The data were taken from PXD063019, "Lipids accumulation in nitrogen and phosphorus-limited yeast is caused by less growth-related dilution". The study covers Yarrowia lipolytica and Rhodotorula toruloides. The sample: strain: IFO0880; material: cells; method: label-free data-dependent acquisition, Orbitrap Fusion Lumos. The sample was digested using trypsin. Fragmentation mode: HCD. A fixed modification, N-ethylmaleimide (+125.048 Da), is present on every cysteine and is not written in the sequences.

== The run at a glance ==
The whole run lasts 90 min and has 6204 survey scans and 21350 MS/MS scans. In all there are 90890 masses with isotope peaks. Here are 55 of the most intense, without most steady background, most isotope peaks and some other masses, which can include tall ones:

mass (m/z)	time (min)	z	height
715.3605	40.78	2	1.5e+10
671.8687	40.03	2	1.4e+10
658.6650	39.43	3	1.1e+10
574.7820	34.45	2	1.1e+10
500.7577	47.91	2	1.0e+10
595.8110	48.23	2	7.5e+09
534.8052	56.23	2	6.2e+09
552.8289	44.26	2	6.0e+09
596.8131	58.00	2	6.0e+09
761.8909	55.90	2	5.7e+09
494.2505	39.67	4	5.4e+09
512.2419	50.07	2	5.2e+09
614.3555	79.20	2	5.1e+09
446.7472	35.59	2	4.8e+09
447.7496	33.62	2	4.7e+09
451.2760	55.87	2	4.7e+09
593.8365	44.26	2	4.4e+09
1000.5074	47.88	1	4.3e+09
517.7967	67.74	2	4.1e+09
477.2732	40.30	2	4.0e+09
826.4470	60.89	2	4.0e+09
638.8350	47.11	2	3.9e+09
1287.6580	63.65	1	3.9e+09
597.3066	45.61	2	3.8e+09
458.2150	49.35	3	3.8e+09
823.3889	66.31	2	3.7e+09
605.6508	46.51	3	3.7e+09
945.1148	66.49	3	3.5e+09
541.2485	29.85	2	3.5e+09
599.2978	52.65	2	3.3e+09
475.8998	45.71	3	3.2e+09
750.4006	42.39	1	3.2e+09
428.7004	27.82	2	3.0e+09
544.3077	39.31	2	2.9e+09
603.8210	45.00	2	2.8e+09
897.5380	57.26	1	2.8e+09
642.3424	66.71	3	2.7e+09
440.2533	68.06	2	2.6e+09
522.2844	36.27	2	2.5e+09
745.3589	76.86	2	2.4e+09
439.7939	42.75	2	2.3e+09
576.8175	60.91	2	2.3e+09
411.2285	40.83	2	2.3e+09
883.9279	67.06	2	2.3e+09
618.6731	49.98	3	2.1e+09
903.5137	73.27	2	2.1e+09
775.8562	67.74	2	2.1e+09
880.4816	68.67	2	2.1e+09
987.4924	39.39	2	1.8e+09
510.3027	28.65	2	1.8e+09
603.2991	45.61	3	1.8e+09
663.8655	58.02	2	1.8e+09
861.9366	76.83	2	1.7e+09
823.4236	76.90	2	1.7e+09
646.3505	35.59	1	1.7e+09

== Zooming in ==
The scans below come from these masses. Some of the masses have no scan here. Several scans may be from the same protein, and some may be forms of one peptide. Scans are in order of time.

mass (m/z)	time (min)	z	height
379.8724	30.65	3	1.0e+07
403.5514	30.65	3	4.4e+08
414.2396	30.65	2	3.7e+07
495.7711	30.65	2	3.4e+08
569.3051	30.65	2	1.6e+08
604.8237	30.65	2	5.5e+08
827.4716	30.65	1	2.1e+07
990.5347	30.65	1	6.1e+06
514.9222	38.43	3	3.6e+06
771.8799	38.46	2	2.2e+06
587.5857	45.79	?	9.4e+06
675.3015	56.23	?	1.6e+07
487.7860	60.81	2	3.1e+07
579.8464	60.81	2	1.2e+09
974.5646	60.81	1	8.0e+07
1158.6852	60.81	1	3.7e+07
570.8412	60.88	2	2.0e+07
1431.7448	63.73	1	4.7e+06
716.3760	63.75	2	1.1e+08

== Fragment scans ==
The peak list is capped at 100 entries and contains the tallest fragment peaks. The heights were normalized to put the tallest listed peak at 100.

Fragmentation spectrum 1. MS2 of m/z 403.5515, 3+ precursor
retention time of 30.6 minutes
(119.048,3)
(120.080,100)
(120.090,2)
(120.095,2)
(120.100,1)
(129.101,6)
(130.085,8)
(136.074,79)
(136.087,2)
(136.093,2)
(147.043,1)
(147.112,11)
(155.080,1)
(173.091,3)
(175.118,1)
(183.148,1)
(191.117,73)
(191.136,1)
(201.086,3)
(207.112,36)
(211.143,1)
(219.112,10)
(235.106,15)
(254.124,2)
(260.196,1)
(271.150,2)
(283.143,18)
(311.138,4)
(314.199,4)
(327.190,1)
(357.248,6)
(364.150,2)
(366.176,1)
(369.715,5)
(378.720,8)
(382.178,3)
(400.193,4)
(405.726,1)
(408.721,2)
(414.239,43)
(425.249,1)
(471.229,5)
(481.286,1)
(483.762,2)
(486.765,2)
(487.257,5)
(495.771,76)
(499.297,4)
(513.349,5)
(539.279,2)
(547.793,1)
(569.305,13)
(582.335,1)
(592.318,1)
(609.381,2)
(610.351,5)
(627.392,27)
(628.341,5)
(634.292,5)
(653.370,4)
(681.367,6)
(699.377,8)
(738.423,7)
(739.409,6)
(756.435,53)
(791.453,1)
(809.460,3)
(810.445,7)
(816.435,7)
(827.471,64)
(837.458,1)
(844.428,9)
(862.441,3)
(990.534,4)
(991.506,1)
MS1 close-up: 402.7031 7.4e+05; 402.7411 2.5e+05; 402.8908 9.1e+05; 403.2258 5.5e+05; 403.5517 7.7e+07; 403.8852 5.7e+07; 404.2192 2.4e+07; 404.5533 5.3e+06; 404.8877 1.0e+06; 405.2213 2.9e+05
Sequence: AFYAENRPLK - 99%
Source protein: Sulfide:quinone oxidoreductase, mitochondrial (AAT19DRAFT_13564, A0A2T0ABX1)
Peaks accounted for:
| m/z | ion |
|---|---|
| 120.08 | immonium F |
| 129.10 | y(1)-H2O |
| 130.09 | y(1)-NH3 |
| 136.07 | immonium Y |
| 147.11 | y(1) |
| 173.09 | internal AE-CO |
| 183.15 | internal PL-CO |
| 191.12 | a(2) |
| 201.09 | internal AE |
| 207.11 | internal YA-CO |
| 211.14 | internal PL |
| 219.11 | b(2) |
| 235.11 | internal YA |
| 260.20 | y(2) |
| 271.15 | internal NR |
| 283.14 | internal FY-CO |
| 311.14 | internal FY |
| 314.20 | y(5)²⁺ |
| 357.25 | y(3) |
| 364.15 | internal YAE |
| 369.72 | y(6)-H2O²⁺ |
| 378.72 | y(6)²⁺ |
| 382.18 | b(3) |
| 400.19 | internal ENR |
| 405.73 | y(7)-NH3²⁺ |
| 414.24 | y(7)²⁺ |
| 471.23 | internal AENR |
| 481.29 | internal NRPL |
| 486.77 | y(8)-H2O²⁺ |
| 487.26 | y(8)-NH3²⁺ |
| 495.77 | y(8)²⁺ |
| 513.35 | y(4) |
| 569.31 | y(9)²⁺ |
| 627.39 | y(5) |
| 738.42 | y(6)-H2O |
| 739.41 | y(6)-NH3 |
| 756.44 | y(6) |
| 809.46 | y(7)-H2O |
| 810.45 | y(7)-NH3 |
| 827.47 | y(7) |
| 990.53 | y(8) |

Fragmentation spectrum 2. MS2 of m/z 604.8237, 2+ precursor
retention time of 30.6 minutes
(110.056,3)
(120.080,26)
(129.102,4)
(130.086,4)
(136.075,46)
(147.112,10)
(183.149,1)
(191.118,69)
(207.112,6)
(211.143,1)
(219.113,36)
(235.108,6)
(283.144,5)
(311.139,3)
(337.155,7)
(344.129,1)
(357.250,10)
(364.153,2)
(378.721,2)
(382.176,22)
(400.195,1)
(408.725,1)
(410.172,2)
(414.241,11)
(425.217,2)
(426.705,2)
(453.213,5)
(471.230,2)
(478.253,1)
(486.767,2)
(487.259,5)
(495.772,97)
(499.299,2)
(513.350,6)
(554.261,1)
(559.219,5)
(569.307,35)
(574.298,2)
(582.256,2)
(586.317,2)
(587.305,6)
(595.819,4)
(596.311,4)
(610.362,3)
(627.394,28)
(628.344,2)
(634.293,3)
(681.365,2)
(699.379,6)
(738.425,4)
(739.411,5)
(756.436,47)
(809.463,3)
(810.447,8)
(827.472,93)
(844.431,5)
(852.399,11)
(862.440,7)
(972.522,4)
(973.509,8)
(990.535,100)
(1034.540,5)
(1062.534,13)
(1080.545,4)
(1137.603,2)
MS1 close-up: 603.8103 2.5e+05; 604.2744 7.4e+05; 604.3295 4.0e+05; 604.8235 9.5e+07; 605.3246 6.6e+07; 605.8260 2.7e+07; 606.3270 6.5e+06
The same neutral mass as scan 1, in a different charge state and at about the same time. Recurring here: scan 1's y(5), y(6), y(6)²⁺, y(7), y(7)²⁺, y(8), y(8)²⁺ and y(9)²⁺.
Sequence: AFYAENRPLK - 99%
Source protein: Sulfide:quinone oxidoreductase, mitochondrial (AAT19DRAFT_13564, A0A2T0ABX1)
Peaks accounted for:
| m/z | ion |
|---|---|
| 120.08 | immonium F |
| 129.10 | y(1)-H2O |
| 130.09 | y(1)-NH3 |
| 136.08 | immonium Y |
| 147.11 | y(1) |
| 183.15 | internal PL-CO |
| 191.12 | a(2) |
| 207.11 | internal YA-CO |
| 211.14 | internal PL |
| 219.11 | b(2) |
| 235.11 | internal YA |
| 283.14 | internal FY-CO |
| 311.14 | internal FY |
| 357.25 | y(3) |
| 364.15 | internal YAE |
| 378.72 | y(6)²⁺ |
| 382.18 | b(3) |
| 400.20 | internal ENR |
| 414.24 | y(7)²⁺ |
| 425.22 | a(4) |
| 426.71 | b(7)²⁺ |
| 453.21 | b(4) |
| 471.23 | internal AENR |
| 486.77 | y(8)-H2O²⁺ |
| 487.26 | y(8)-NH3²⁺ |
| 495.77 | y(8)²⁺ |
| 513.35 | y(4) |
| 554.26 | a(5) |
| 569.31 | y(9)²⁺ |
| 582.26 | b(5) |
| 595.82 | parent-H2O²⁺ |
| 596.31 | parent-NH3²⁺ |
| 610.36 | y(5)-NH3 |
| 627.39 | y(5) |
| 738.43 | y(6)-H2O |
| 739.41 | y(6)-NH3 |
| 756.44 | y(6) |
| 809.46 | y(7)-H2O |
| 810.45 | y(7)-NH3 |
| 827.47 | y(7) |
| 852.40 | b(7) |
| 972.52 | y(8)-H2O |
| 973.51 | y(8)-NH3 |
| 990.54 | y(8) |
| 1034.54 | a(9) |
| 1062.53 | b(9) |
| 1137.60 | y(9) |

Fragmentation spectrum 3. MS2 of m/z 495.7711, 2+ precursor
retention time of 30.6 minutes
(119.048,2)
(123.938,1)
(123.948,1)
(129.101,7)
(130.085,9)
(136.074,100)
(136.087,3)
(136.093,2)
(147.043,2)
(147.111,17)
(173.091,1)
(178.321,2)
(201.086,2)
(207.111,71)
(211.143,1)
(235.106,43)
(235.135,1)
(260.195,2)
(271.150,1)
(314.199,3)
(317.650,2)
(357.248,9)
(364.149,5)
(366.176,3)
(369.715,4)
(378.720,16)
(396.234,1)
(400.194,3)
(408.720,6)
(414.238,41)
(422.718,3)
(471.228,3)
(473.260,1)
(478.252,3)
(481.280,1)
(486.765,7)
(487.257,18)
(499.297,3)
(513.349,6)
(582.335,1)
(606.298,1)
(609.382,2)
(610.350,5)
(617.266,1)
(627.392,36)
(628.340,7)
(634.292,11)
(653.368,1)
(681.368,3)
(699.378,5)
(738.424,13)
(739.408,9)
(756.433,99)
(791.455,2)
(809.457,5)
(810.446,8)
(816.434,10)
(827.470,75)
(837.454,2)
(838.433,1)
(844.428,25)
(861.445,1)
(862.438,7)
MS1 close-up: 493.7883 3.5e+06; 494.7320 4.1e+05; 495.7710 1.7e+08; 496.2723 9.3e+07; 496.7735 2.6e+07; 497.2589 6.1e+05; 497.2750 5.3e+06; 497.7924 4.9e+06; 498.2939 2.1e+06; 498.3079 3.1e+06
Compared with scan 1, this peptide measures about 218.11 Da lighter. The two peak together, so the shorter may have broken off the longer in the ion source. Shared peaks include scan 1's y(3), y(4), y(5), y(5)²⁺, y(6), y(6)²⁺, y(7) and y(7)²⁺.
Sequence: YAENRPLK - 99%
Source protein: Sulfide:quinone oxidoreductase, mitochondrial (AAT19DRAFT_13564, A0A2T0ABX1)
Peaks accounted for:
| m/z | ion |
|---|---|
| 129.10 | y(1)-H2O |
| 130.09 | y(1)-NH3 |
| 136.07 | immonium Y |
| 147.11 | y(1) |
| 173.09 | internal AE-CO |
| 201.09 | internal AE |
| 207.11 | a(2) |
| 211.14 | internal PL |
| 235.11 | b(2) |
| 260.20 | y(2) |
| 271.15 | internal NR |
| 314.20 | y(5)²⁺ |
| 317.65 | b(5)²⁺ |
| 357.25 | y(3) |
| 364.15 | b(3) |
| 366.18 | b(6)²⁺ |
| 369.72 | y(6)-H2O²⁺ |
| 378.72 | y(6)²⁺ |
| 400.19 | internal ENR |
| 414.24 | y(7)²⁺ |
| 422.72 | b(7)²⁺ |
| 471.23 | internal AENR |
| 486.77 | parent-H2O²⁺ |
| 487.26 | parent-NH3²⁺ |
| 513.35 | y(4) |
| 606.30 | a(5) |
| 617.27 | b(5)-NH3 |
| 627.39 | y(5) |
| 634.29 | b(5) |
| 738.42 | y(6)-H2O |
| 739.41 | y(6)-NH3 |
| 756.43 | y(6) |
| 809.46 | y(7)-H2O |
| 810.45 | y(7)-NH3 |
| 816.43 | a(7) |
| 827.47 | y(7) |
| 844.43 | b(7) |

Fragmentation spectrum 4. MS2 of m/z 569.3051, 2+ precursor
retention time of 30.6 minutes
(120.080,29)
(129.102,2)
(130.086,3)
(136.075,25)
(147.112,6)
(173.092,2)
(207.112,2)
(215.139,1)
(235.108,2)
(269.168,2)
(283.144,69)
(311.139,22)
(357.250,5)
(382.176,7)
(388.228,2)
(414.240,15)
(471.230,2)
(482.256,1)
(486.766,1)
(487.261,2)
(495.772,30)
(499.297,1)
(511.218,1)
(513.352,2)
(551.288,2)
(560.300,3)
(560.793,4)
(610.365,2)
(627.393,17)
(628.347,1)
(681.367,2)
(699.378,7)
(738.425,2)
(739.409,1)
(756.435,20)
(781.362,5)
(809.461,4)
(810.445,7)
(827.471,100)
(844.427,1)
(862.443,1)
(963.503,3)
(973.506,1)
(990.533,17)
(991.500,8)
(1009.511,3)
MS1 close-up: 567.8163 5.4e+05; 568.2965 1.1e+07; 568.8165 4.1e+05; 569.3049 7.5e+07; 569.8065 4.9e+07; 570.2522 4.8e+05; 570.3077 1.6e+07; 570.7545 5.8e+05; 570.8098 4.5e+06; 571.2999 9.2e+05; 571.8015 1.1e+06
Against scan 1, this peptide measures about 71.04 Da lighter. The two peak together, so the shorter may have broken off the longer in the ion source. Shared peaks include scan 1's y(3), y(4), y(5), y(6), y(7), y(7)²⁺, y(8) and y(8)²⁺. Moved by the same mass: that scan's b(3) to 311.14 (b(2) here).
Sequence: FYAENRPLK - 99%
Source protein: Sulfide:quinone oxidoreductase, mitochondrial (AAT19DRAFT_13564, A0A2T0ABX1)
Peaks accounted for:
| m/z | ion |
|---|---|
| 120.08 | immonium F |
| 129.10 | y(1)-H2O |
| 130.09 | y(1)-NH3 |
| 136.08 | immonium Y |
| 147.11 | y(1) |
| 207.11 | internal YA-CO |
| 235.11 | internal YA |
| 283.14 | a(2) |
| 311.14 | b(2) |
| 357.25 | y(3) |
| 382.18 | b(3) |
| 414.24 | y(7)²⁺ |
| 471.23 | internal AENR |
| 486.77 | y(8)-H2O²⁺ |
| 487.26 | y(8)-NH3²⁺ |
| 495.77 | y(8)²⁺ |
| 511.22 | b(4) |
| 513.35 | y(4) |
| 560.30 | parent-H2O²⁺ |
| 560.79 | parent-NH3²⁺ |
| 610.37 | y(5)-NH3 |
| 627.39 | y(5) |
| 738.43 | y(6)-H2O |
| 739.41 | y(6)-NH3 |
| 756.44 | y(6) |
| 781.36 | b(6) |
| 809.46 | y(7)-H2O |
| 810.45 | y(7)-NH3 |
| 827.47 | y(7) |
| 963.50 | a(8) |
| 990.53 | y(8) |
| 991.50 | b(8) |

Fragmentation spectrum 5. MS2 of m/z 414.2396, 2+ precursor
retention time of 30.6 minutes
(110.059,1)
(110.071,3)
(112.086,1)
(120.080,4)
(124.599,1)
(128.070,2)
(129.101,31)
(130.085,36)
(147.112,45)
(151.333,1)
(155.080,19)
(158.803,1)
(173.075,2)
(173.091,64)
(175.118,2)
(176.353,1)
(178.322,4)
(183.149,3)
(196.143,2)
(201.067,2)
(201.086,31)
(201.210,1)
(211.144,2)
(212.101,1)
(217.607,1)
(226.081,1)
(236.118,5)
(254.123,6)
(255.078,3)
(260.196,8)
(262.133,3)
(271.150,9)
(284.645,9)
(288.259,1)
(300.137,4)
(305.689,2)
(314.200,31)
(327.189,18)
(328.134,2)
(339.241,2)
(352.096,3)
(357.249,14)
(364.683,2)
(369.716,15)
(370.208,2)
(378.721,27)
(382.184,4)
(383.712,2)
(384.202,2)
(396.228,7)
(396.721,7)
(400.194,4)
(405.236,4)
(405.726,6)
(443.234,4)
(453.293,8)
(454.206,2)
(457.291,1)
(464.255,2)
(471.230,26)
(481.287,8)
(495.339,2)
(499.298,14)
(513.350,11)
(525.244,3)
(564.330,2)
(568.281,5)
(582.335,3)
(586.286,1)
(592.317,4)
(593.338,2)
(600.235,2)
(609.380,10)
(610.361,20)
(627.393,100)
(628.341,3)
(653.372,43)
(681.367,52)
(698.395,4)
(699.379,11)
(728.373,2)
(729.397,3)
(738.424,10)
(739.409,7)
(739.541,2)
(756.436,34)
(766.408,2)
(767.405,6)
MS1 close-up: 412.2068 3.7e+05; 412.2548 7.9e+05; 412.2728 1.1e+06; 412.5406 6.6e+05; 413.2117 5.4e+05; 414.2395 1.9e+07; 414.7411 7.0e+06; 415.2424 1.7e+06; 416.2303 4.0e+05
Relative to scan 3, the neutral mass is about 163.06 Da lighter. The two peak together, so the shorter may have broken off the longer in the ion source. Shared peaks include scan 3's y(1), y(2), y(3), y(4), y(5), y(5)²⁺, y(6) and y(6)²⁺. Moved by the same mass, divided by the ion's charge: that scan's b(3) to 201.09 (b(2) here), b(5) to 471.23 (b(4) here), b(5)²⁺ to 236.12 (b(4)²⁺ here), b(6)²⁺ to 284.65 (b(5)²⁺ here), b(7) to 681.37 (b(6) here).
Sequence: AENRPLK - 99%
Source protein: Sulfide:quinone oxidoreductase, mitochondrial (AAT19DRAFT_13564, A0A2T0ABX1)
Peaks accounted for:
| m/z | ion |
|---|---|
| 112.09 | immonium R-NH3 |
| 129.10 | y(1)-H2O |
| 130.09 | y(1)-NH3 |
| 147.11 | y(1) |
| 173.09 | a(2) |
| 183.15 | internal PL-CO |
| 201.09 | b(2) |
| 211.14 | internal PL |
| 236.12 | b(4)²⁺ |
| 260.20 | y(2) |
| 271.15 | internal NR |
| 284.65 | b(5)²⁺ |
| 305.69 | y(5)-NH3²⁺ |
| 314.20 | y(5)²⁺ |
| 339.24 | y(3)-H2O |
| 357.25 | y(3) |
| 369.72 | y(6)-H2O²⁺ |
| 370.21 | y(6)-NH3²⁺ |
| 378.72 | y(6)²⁺ |
| 382.18 | internal ENR-H2O |
| 400.19 | internal ENR |
| 405.24 | parent-H2O²⁺ |
| 405.73 | parent-NH3²⁺ |
| 443.23 | a(4) |
| 454.21 | b(4)-NH3 |
| 471.23 | b(4) |
| 481.29 | internal NRPL |
| 495.34 | y(4)-H2O |
| 513.35 | y(4) |
| 568.28 | b(5) |
| 610.36 | y(5)-NH3 |
| 627.39 | y(5) |
| 653.37 | a(6) |
| 681.37 | b(6) |
| 738.42 | y(6)-H2O |
| 739.41 | y(6)-NH3 |
| 756.44 | y(6) |

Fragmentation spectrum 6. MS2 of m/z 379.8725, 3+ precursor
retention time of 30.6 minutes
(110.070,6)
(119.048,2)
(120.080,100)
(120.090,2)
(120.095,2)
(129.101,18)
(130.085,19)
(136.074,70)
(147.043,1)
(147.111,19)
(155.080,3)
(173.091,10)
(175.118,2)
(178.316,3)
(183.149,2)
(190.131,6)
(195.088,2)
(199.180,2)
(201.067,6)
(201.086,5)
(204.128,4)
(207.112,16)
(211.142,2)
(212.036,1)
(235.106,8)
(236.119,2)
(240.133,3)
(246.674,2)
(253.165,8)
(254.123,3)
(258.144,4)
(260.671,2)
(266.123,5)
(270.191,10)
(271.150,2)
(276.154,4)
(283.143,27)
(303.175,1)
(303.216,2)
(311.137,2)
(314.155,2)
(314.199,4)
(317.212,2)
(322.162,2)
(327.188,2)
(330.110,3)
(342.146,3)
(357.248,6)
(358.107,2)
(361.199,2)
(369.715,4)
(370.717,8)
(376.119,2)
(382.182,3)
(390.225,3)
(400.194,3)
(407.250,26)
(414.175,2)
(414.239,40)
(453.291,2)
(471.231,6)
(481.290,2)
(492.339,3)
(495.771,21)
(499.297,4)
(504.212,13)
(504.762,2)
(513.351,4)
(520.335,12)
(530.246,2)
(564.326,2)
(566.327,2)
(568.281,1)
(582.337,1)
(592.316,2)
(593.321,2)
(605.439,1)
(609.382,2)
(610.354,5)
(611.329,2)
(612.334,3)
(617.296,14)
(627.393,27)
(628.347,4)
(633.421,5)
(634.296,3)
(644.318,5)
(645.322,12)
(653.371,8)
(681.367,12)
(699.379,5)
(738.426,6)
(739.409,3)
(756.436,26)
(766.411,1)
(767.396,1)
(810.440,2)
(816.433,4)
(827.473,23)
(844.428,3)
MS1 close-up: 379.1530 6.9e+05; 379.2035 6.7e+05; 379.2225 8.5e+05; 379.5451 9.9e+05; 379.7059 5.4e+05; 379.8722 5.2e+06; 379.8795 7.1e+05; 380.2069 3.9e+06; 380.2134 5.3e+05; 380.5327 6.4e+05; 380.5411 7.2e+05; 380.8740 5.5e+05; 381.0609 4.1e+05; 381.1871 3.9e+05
The same neutral mass as scan 4, in a different charge state and at about the same time. The peaks in common include scan 4's y(1), y(3), y(4), y(5), y(6), y(7), y(7)²⁺ and y(8)²⁺.
Sequence: FYAENRPLK - 99%
Source protein: Sulfide:quinone oxidoreductase, mitochondrial (AAT19DRAFT_13564, A0A2T0ABX1)
Peaks accounted for:
| m/z | ion |
|---|---|
| 120.08 | immonium F |
| 129.10 | y(1)-H2O |
| 130.09 | y(1)-NH3 |
| 136.07 | immonium Y |
| 147.11 | y(1) |
| 173.09 | internal AE-CO |
| 183.15 | internal PL-CO |
| 201.09 | internal AE |
| 207.11 | internal YA-CO |
| 211.14 | internal PL |
| 235.11 | internal YA |
| 271.15 | internal NR |
| 283.14 | a(2) |
| 311.14 | b(2) |
| 314.20 | y(5)²⁺ |
| 357.25 | y(3) |
| 369.72 | y(6)-H2O²⁺ |
| 382.18 | internal ENR-H2O |
| 400.19 | internal ENR |
| 414.24 | y(7)²⁺ |
| 471.23 | internal AENR |
| 481.29 | internal NRPL |
| 495.77 | y(8)²⁺ |
| 513.35 | y(4) |
| 627.39 | y(5) |
| 738.43 | y(6)-H2O |
| 739.41 | y(6)-NH3 |
| 756.44 | y(6) |
| 810.44 | y(7)-NH3 |
| 827.47 | y(7) |

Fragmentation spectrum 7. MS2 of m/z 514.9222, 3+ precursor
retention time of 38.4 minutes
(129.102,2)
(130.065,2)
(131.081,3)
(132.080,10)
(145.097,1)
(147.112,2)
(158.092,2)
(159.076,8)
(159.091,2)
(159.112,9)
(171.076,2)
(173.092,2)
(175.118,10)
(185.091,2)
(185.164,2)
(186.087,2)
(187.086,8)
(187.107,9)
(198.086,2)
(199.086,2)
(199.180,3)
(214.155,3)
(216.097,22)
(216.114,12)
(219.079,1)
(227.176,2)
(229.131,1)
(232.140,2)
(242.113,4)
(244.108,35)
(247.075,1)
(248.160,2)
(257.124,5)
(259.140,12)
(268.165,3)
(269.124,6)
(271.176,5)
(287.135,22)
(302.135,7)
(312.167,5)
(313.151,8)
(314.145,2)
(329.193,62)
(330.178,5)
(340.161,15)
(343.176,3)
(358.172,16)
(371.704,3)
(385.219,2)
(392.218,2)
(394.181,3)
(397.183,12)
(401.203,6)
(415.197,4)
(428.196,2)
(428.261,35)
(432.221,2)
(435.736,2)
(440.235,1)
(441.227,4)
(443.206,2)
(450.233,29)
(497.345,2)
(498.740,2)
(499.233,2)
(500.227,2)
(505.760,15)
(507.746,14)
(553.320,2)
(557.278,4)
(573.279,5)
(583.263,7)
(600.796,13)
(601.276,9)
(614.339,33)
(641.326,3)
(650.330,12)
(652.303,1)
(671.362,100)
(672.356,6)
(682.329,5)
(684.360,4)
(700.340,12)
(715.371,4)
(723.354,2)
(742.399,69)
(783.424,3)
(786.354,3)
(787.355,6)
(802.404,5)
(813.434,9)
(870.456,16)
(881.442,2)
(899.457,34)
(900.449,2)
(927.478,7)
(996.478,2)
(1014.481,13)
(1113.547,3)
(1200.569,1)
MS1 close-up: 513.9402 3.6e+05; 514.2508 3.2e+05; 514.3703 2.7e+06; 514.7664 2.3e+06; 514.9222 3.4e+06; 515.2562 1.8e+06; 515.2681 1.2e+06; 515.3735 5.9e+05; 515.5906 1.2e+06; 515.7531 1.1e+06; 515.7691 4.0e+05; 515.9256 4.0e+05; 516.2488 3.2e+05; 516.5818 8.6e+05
Sequence: GWVSVDPSTTQHTK - 99%
Source protein: Sulfide:quinone oxidoreductase, mitochondrial (AAT19DRAFT_13564, A0A2T0ABX1)
Peaks accounted for:
| m/z | ion |
|---|---|
| 129.10 | y(1)-H2O |
| 147.11 | y(1) |
| 159.09 | immonium W |
| 216.11 | a(2) |
| 244.11 | b(2) |
| 248.16 | y(2) |
| 302.14 | internal SVD |
| 343.18 | b(3) |
| 385.22 | y(3) |
| 401.20 | internal VSVD |
| 441.23 | y(8)-H2O²⁺ |
| 450.23 | y(8)²⁺ |
| 498.74 | y(9)-H2O²⁺ |
| 499.23 | y(9)-NH3²⁺ |
| 507.75 | y(9)²⁺ |
| 557.28 | y(10)²⁺ |
| 600.80 | y(11)²⁺ |
| 641.33 | y(12)-H2O²⁺ |
| 650.33 | y(12)²⁺ |
| 652.30 | internal PSTTQH |
| 715.37 | y(6) |
| 802.40 | y(7) |
| 881.44 | y(8)-H2O |
| 899.46 | y(8) |
| 996.48 | y(9)-H2O |
| 1014.48 | y(9) |
| 1113.55 | y(10) |
| 1200.57 | y(11) |

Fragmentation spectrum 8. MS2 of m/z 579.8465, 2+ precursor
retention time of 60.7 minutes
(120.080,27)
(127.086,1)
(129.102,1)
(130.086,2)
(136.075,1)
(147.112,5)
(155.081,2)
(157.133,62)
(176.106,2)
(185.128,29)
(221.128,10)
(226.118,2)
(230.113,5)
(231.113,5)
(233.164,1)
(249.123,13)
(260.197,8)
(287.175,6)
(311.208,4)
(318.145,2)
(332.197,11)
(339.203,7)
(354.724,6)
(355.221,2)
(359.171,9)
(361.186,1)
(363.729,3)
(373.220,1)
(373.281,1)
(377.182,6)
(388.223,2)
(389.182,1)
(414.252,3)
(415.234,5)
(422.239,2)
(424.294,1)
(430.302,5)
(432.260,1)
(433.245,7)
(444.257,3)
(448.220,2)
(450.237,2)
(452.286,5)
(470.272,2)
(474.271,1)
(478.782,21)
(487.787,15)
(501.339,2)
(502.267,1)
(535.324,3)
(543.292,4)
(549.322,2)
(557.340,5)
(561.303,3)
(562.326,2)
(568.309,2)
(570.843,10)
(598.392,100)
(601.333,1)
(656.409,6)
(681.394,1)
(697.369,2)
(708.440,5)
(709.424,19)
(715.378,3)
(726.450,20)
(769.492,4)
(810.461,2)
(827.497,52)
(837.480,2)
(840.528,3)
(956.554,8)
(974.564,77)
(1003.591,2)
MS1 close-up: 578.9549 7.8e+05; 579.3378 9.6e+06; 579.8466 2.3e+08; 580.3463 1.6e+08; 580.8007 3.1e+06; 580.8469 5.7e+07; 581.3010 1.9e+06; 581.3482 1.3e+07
Sequence: AIFTQPAGIIK - 99%
Source protein: Sulfide:quinone oxidoreductase, mitochondrial (AAT19DRAFT_13564, A0A2T0ABX1)
Peaks accounted for:
| m/z | ion |
|---|---|
| 120.08 | immonium F |
| 129.10 | y(1)-H2O |
| 130.09 | y(1)-NH3 |
| 147.11 | y(1) |
| 157.13 | a(2) |
| 185.13 | b(2) |
| 221.13 | internal FT-CO |
| 226.12 | internal QP |
| 230.11 | internal TQ |
| 231.11 | internal FT-H2O |
| 249.12 | internal FT |
| 260.20 | y(2) |
| 332.20 | b(3) |
| 339.20 | internal PAGI |
| 359.17 | internal FTQ-H2O |
| 363.73 | y(7)²⁺ |
| 373.28 | y(3) |
| 377.18 | internal FTQ |
| 414.25 | y(8)²⁺ |
| 415.23 | b(4)-H2O |
| 430.30 | y(4) |
| 433.25 | b(4) |
| 452.29 | internal PAGII |
| 478.78 | y(9)-H2O²⁺ |
| 487.79 | y(9)²⁺ |
| 501.34 | y(5) |
| 535.32 | y(10)-H2O²⁺ |
| 543.29 | b(5)-H2O |
| 561.30 | b(5) |
| 570.84 | parent-H2O²⁺ |
| 598.39 | y(6) |
| 709.42 | y(7)-NH3 |
| 726.45 | y(7) |
| 827.50 | y(8) |
| 956.55 | y(9)-H2O |
| 974.56 | y(9) |
Apparently also in the isolation window: GPYALVLAPTR/2 at m/z 579.34, with b(2) 155.08, b(3) 318.15, y(3) 373.22, b(4) 389.18, y(4) 444.26, b(5) 502.27, y(5) 557.34, b(6) 601.33, y(6) 656.41, y(7) 769.49, y(8) 840.53, y(9) 1003.59

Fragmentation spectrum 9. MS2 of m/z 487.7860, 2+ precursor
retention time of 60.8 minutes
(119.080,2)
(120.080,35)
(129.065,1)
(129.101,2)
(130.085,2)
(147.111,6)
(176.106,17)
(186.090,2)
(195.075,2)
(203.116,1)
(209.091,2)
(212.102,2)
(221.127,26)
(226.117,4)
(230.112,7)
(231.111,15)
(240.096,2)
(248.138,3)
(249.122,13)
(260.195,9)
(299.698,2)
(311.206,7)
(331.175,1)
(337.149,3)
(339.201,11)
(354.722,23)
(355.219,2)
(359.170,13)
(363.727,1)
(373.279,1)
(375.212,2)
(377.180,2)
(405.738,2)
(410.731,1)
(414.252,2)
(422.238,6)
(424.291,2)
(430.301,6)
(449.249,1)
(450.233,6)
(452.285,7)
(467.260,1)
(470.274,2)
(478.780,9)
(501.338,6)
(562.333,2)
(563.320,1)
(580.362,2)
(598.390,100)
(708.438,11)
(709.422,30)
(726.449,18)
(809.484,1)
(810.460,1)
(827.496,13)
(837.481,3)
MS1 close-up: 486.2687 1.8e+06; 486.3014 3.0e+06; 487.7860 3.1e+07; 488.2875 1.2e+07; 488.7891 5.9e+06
Compared with scan 8, the neutral mass is about 184.12 Da lighter. The two peak together, so the shorter may have broken off the longer in the ion source. The peaks in common include that scan's y(3), y(4), y(5), y(6), y(7), y(7)²⁺, y(8) and y(8)²⁺. Moved by the same mass: scan 8's b(4) to 249.12 (b(2) here), b(5) to 377.18 (b(3) here).
Sequence: FTQPAGIIK - 99%
Source protein: Sulfide:quinone oxidoreductase, mitochondrial (AAT19DRAFT_13564, A0A2T0ABX1)
Peaks accounted for:
| m/z | ion |
|---|---|
| 120.08 | immonium F |
| 129.07 | internal AG |
| 129.10 | y(1)-H2O |
| 130.09 | y(1)-NH3 |
| 147.11 | y(1) |
| 212.10 | internal TQ-H2O |
| 221.13 | a(2) |
| 226.12 | internal QP |
| 230.11 | internal TQ |
| 231.11 | b(2)-H2O |
| 249.12 | b(2) |
| 260.20 | y(2) |
| 299.70 | y(6)²⁺ |
| 339.20 | internal PAGI |
| 359.17 | b(3)-H2O |
| 363.73 | y(7)²⁺ |
| 373.28 | y(3) |
| 377.18 | b(3) |
| 405.74 | y(8)-NH3²⁺ |
| 414.25 | y(8)²⁺ |
| 430.30 | y(4) |
| 452.29 | internal PAGII |
| 478.78 | parent-H2O²⁺ |
| 501.34 | y(5) |
| 598.39 | y(6) |
| 709.42 | y(7)-NH3 |
| 726.45 | y(7) |
| 809.48 | y(8)-H2O |
| 827.50 | y(8) |

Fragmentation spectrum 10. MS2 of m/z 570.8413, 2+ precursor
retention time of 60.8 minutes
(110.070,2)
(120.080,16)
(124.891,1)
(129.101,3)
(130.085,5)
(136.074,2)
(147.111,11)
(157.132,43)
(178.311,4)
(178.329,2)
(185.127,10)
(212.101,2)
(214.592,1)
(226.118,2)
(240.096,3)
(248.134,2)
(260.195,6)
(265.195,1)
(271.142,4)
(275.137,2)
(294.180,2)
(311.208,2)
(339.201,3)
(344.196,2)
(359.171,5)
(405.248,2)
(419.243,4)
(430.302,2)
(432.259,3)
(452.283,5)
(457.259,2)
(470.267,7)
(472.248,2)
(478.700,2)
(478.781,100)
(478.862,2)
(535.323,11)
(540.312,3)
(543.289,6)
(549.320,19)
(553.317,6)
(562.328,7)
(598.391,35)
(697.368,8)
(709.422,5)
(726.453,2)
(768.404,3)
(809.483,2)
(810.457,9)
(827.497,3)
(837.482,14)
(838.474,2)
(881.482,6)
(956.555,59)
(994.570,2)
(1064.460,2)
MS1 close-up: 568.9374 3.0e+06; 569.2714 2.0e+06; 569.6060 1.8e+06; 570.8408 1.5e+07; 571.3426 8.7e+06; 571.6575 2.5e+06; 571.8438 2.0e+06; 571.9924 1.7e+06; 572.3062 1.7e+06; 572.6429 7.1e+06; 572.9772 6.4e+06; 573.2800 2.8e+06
Relative to scan 8, the neutral mass is about 18.01 Da lighter. Recurring here: that scan's b(2), y(1), y(2), y(4), y(6) and y(7). Shifted by that mass, divided by the ion's charge: scan 8's b(5) to 543.29, y(8) to 809.48, y(8)²⁺ to 405.25, y(9) to 956.56, y(9)²⁺ to 478.78.
Sequence: AIFT(-18.01)QPAGIIK - 80%
Source protein: Sulfide:quinone oxidoreductase, mitochondrial (AAT19DRAFT_13564, A0A2T0ABX1), if the peptide is right
Peaks accounted for:
| m/z | ion |
|---|---|
| 120.08 | immonium F |
| 129.10 | y(1)-H2O |
| 130.09 | y(1)-NH3 |
| 147.11 | y(1) |
| 157.13 | a(2) |
| 185.13 | b(2) |
| 212.10 | internal T(-18.01)Q |
| 226.12 | internal QP |
| 260.20 | y(2) |
| 339.20 | internal PAGI |
| 344.20 | internal IFT(-18.01) |
| 359.17 | internal FT(-18.01)Q |
| 405.25 | y(8)²⁺ |
| 430.30 | y(4) |
| 452.28 | internal PAGII |
| 470.27 | y(9)-NH3²⁺ |
| 478.78 | y(9)²⁺ |
| 535.32 | y(10)²⁺ |
| 543.29 | b(5) |
| 562.33 | parent-NH3²⁺ |
| 598.39 | y(6) |
| 709.42 | y(7)-NH3 |
| 726.45 | y(7) |
| 768.40 | b(8) |
| 809.48 | y(8) |
| 881.48 | b(9) |
| 956.56 | y(9) |
| 994.57 | b(10) |

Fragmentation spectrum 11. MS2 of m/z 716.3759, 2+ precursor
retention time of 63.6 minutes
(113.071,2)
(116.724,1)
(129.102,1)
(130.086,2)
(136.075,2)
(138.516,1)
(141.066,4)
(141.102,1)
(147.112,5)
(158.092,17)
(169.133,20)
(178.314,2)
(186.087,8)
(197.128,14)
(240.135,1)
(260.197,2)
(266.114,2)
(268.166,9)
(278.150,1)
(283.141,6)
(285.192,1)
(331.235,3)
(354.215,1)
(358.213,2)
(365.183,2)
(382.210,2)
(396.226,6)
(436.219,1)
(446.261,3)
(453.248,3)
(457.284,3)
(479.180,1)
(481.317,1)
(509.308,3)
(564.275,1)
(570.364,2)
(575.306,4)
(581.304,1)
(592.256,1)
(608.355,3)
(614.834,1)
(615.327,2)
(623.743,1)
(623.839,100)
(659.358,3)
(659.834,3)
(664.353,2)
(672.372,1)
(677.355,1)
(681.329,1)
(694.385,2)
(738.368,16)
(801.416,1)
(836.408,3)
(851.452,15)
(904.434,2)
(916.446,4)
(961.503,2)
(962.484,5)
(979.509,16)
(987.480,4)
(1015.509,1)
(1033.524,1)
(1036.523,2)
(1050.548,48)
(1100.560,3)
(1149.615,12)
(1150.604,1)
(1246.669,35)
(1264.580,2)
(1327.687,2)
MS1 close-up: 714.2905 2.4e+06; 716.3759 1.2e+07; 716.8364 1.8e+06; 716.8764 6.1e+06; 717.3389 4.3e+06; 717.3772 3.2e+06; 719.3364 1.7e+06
Sequence: NAPVAQLYEDAIK - 99%
Source protein: Phosphoenolpyruvate carboxykinase (ATP) (AAT19DRAFT_10841, A0A2S9ZY59)
Peaks accounted for:
| m/z | ion |
|---|---|
| 129.10 | y(1)-H2O |
| 130.09 | y(1)-NH3 |
| 136.08 | immonium Y |
| 147.11 | y(1) |
| 158.09 | a(2) |
| 169.13 | internal PV-CO |
| 186.09 | b(2) |
| 197.13 | internal PV |
| 260.20 | y(2) |
| 266.11 | b(3)-NH3 |
| 268.17 | internal APV |
| 283.14 | b(3) |
| 331.24 | y(3) |
| 354.22 | a(4) |
| 365.18 | b(4)-NH3 |
| 382.21 | b(4) |
| 396.23 | internal PVAQ |
| 436.22 | b(5)-NH3 |
| 446.26 | y(4) |
| 453.25 | b(5) |
| 479.18 | internal YEDA |
| 509.31 | internal PVAQL |
| 564.28 | b(6)-NH3 |
| 575.31 | y(5) |
| 581.30 | b(6) |
| 614.83 | y(11)-H2O²⁺ |
| 615.33 | y(11)-NH3²⁺ |
| 623.84 | y(11)²⁺ |
| 659.36 | y(12)²⁺ |
| 672.37 | internal PVAQLY |
| 694.39 | b(7) |
| 738.37 | y(6) |
| 851.45 | y(7) |
| 961.50 | y(8)-H2O |
| 962.48 | y(8)-NH3 |
| 979.51 | y(8) |
| 1033.52 | y(9)-NH3 |
| 1050.55 | y(9) |
| 1149.62 | y(10) |
| 1246.67 | y(11) |
Apparently also in the isolation window: APCSLCPPAAPR/2 at m/z 716.84, with y(6) 608.36, y(7) 836.41, y(9) 1036.52, y(10) 1264.58

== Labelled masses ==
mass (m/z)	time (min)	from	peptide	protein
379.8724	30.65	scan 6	FYAENRPLK	Sulfide:quinone oxidoreductase, mitochondrial (A0A2T0ABX1)
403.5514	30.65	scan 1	AFYAENRPLK	Sulfide:quinone oxidoreductase, mitochondrial (A0A2T0ABX1)
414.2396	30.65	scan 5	AENRPLK	Sulfide:quinone oxidoreductase, mitochondrial (A0A2T0ABX1)
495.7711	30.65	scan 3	YAENRPLK	Sulfide:quinone oxidoreductase, mitochondrial (A0A2T0ABX1)
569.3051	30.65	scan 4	FYAENRPLK	Sulfide:quinone oxidoreductase, mitochondrial (A0A2T0ABX1)
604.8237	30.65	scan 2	AFYAENRPLK	Sulfide:quinone oxidoreductase, mitochondrial (A0A2T0ABX1)
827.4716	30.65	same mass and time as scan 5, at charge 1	AENRPLK	Sulfide:quinone oxidoreductase, mitochondrial (A0A2T0ABX1)
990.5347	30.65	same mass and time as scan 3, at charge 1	YAENRPLK	Sulfide:quinone oxidoreductase, mitochondrial (A0A2T0ABX1)
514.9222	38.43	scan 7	GWVSVDPSTTQHTK	Sulfide:quinone oxidoreductase, mitochondrial (A0A2T0ABX1)
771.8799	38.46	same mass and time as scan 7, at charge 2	GWVSVDPSTTQHTK	Sulfide:quinone oxidoreductase, mitochondrial (A0A2T0ABX1)
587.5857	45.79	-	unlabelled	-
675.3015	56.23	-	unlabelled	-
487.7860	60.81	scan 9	FTQPAGIIK	Sulfide:quinone oxidoreductase, mitochondrial (A0A2T0ABX1)
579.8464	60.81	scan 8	AIFTQPAGIIK	Sulfide:quinone oxidoreductase, mitochondrial (A0A2T0ABX1)
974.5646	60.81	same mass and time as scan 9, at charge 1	FTQPAGIIK	Sulfide:quinone oxidoreductase, mitochondrial (A0A2T0ABX1)
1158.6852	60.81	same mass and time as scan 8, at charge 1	AIFTQPAGIIK	Sulfide:quinone oxidoreductase, mitochondrial (A0A2T0ABX1)
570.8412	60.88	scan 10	AIFT(-18.01)QPAGIIK (uncertain)	Sulfide:quinone oxidoreductase, mitochondrial (A0A2T0ABX1), if the peptide is right
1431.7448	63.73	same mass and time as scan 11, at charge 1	NAPVAQLYEDAIK	Phosphoenolpyruvate carboxykinase (ATP) (A0A2S9ZY59)
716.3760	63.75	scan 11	NAPVAQLYEDAIK	Phosphoenolpyruvate carboxykinase (ATP) (A0A2S9ZY59)

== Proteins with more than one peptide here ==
- Scans 1, 2, 3, 4, 5, 6, 7, 8 and 9: 7 peptides of Sulfide:quinone oxidoreductase, mitochondrial (AAT19DRAFT_13564, A0A2T0ABX1). These scans cover residues 51-60, 185-195 and 307-320 of its 450 residues. Scan 10 may belong here too.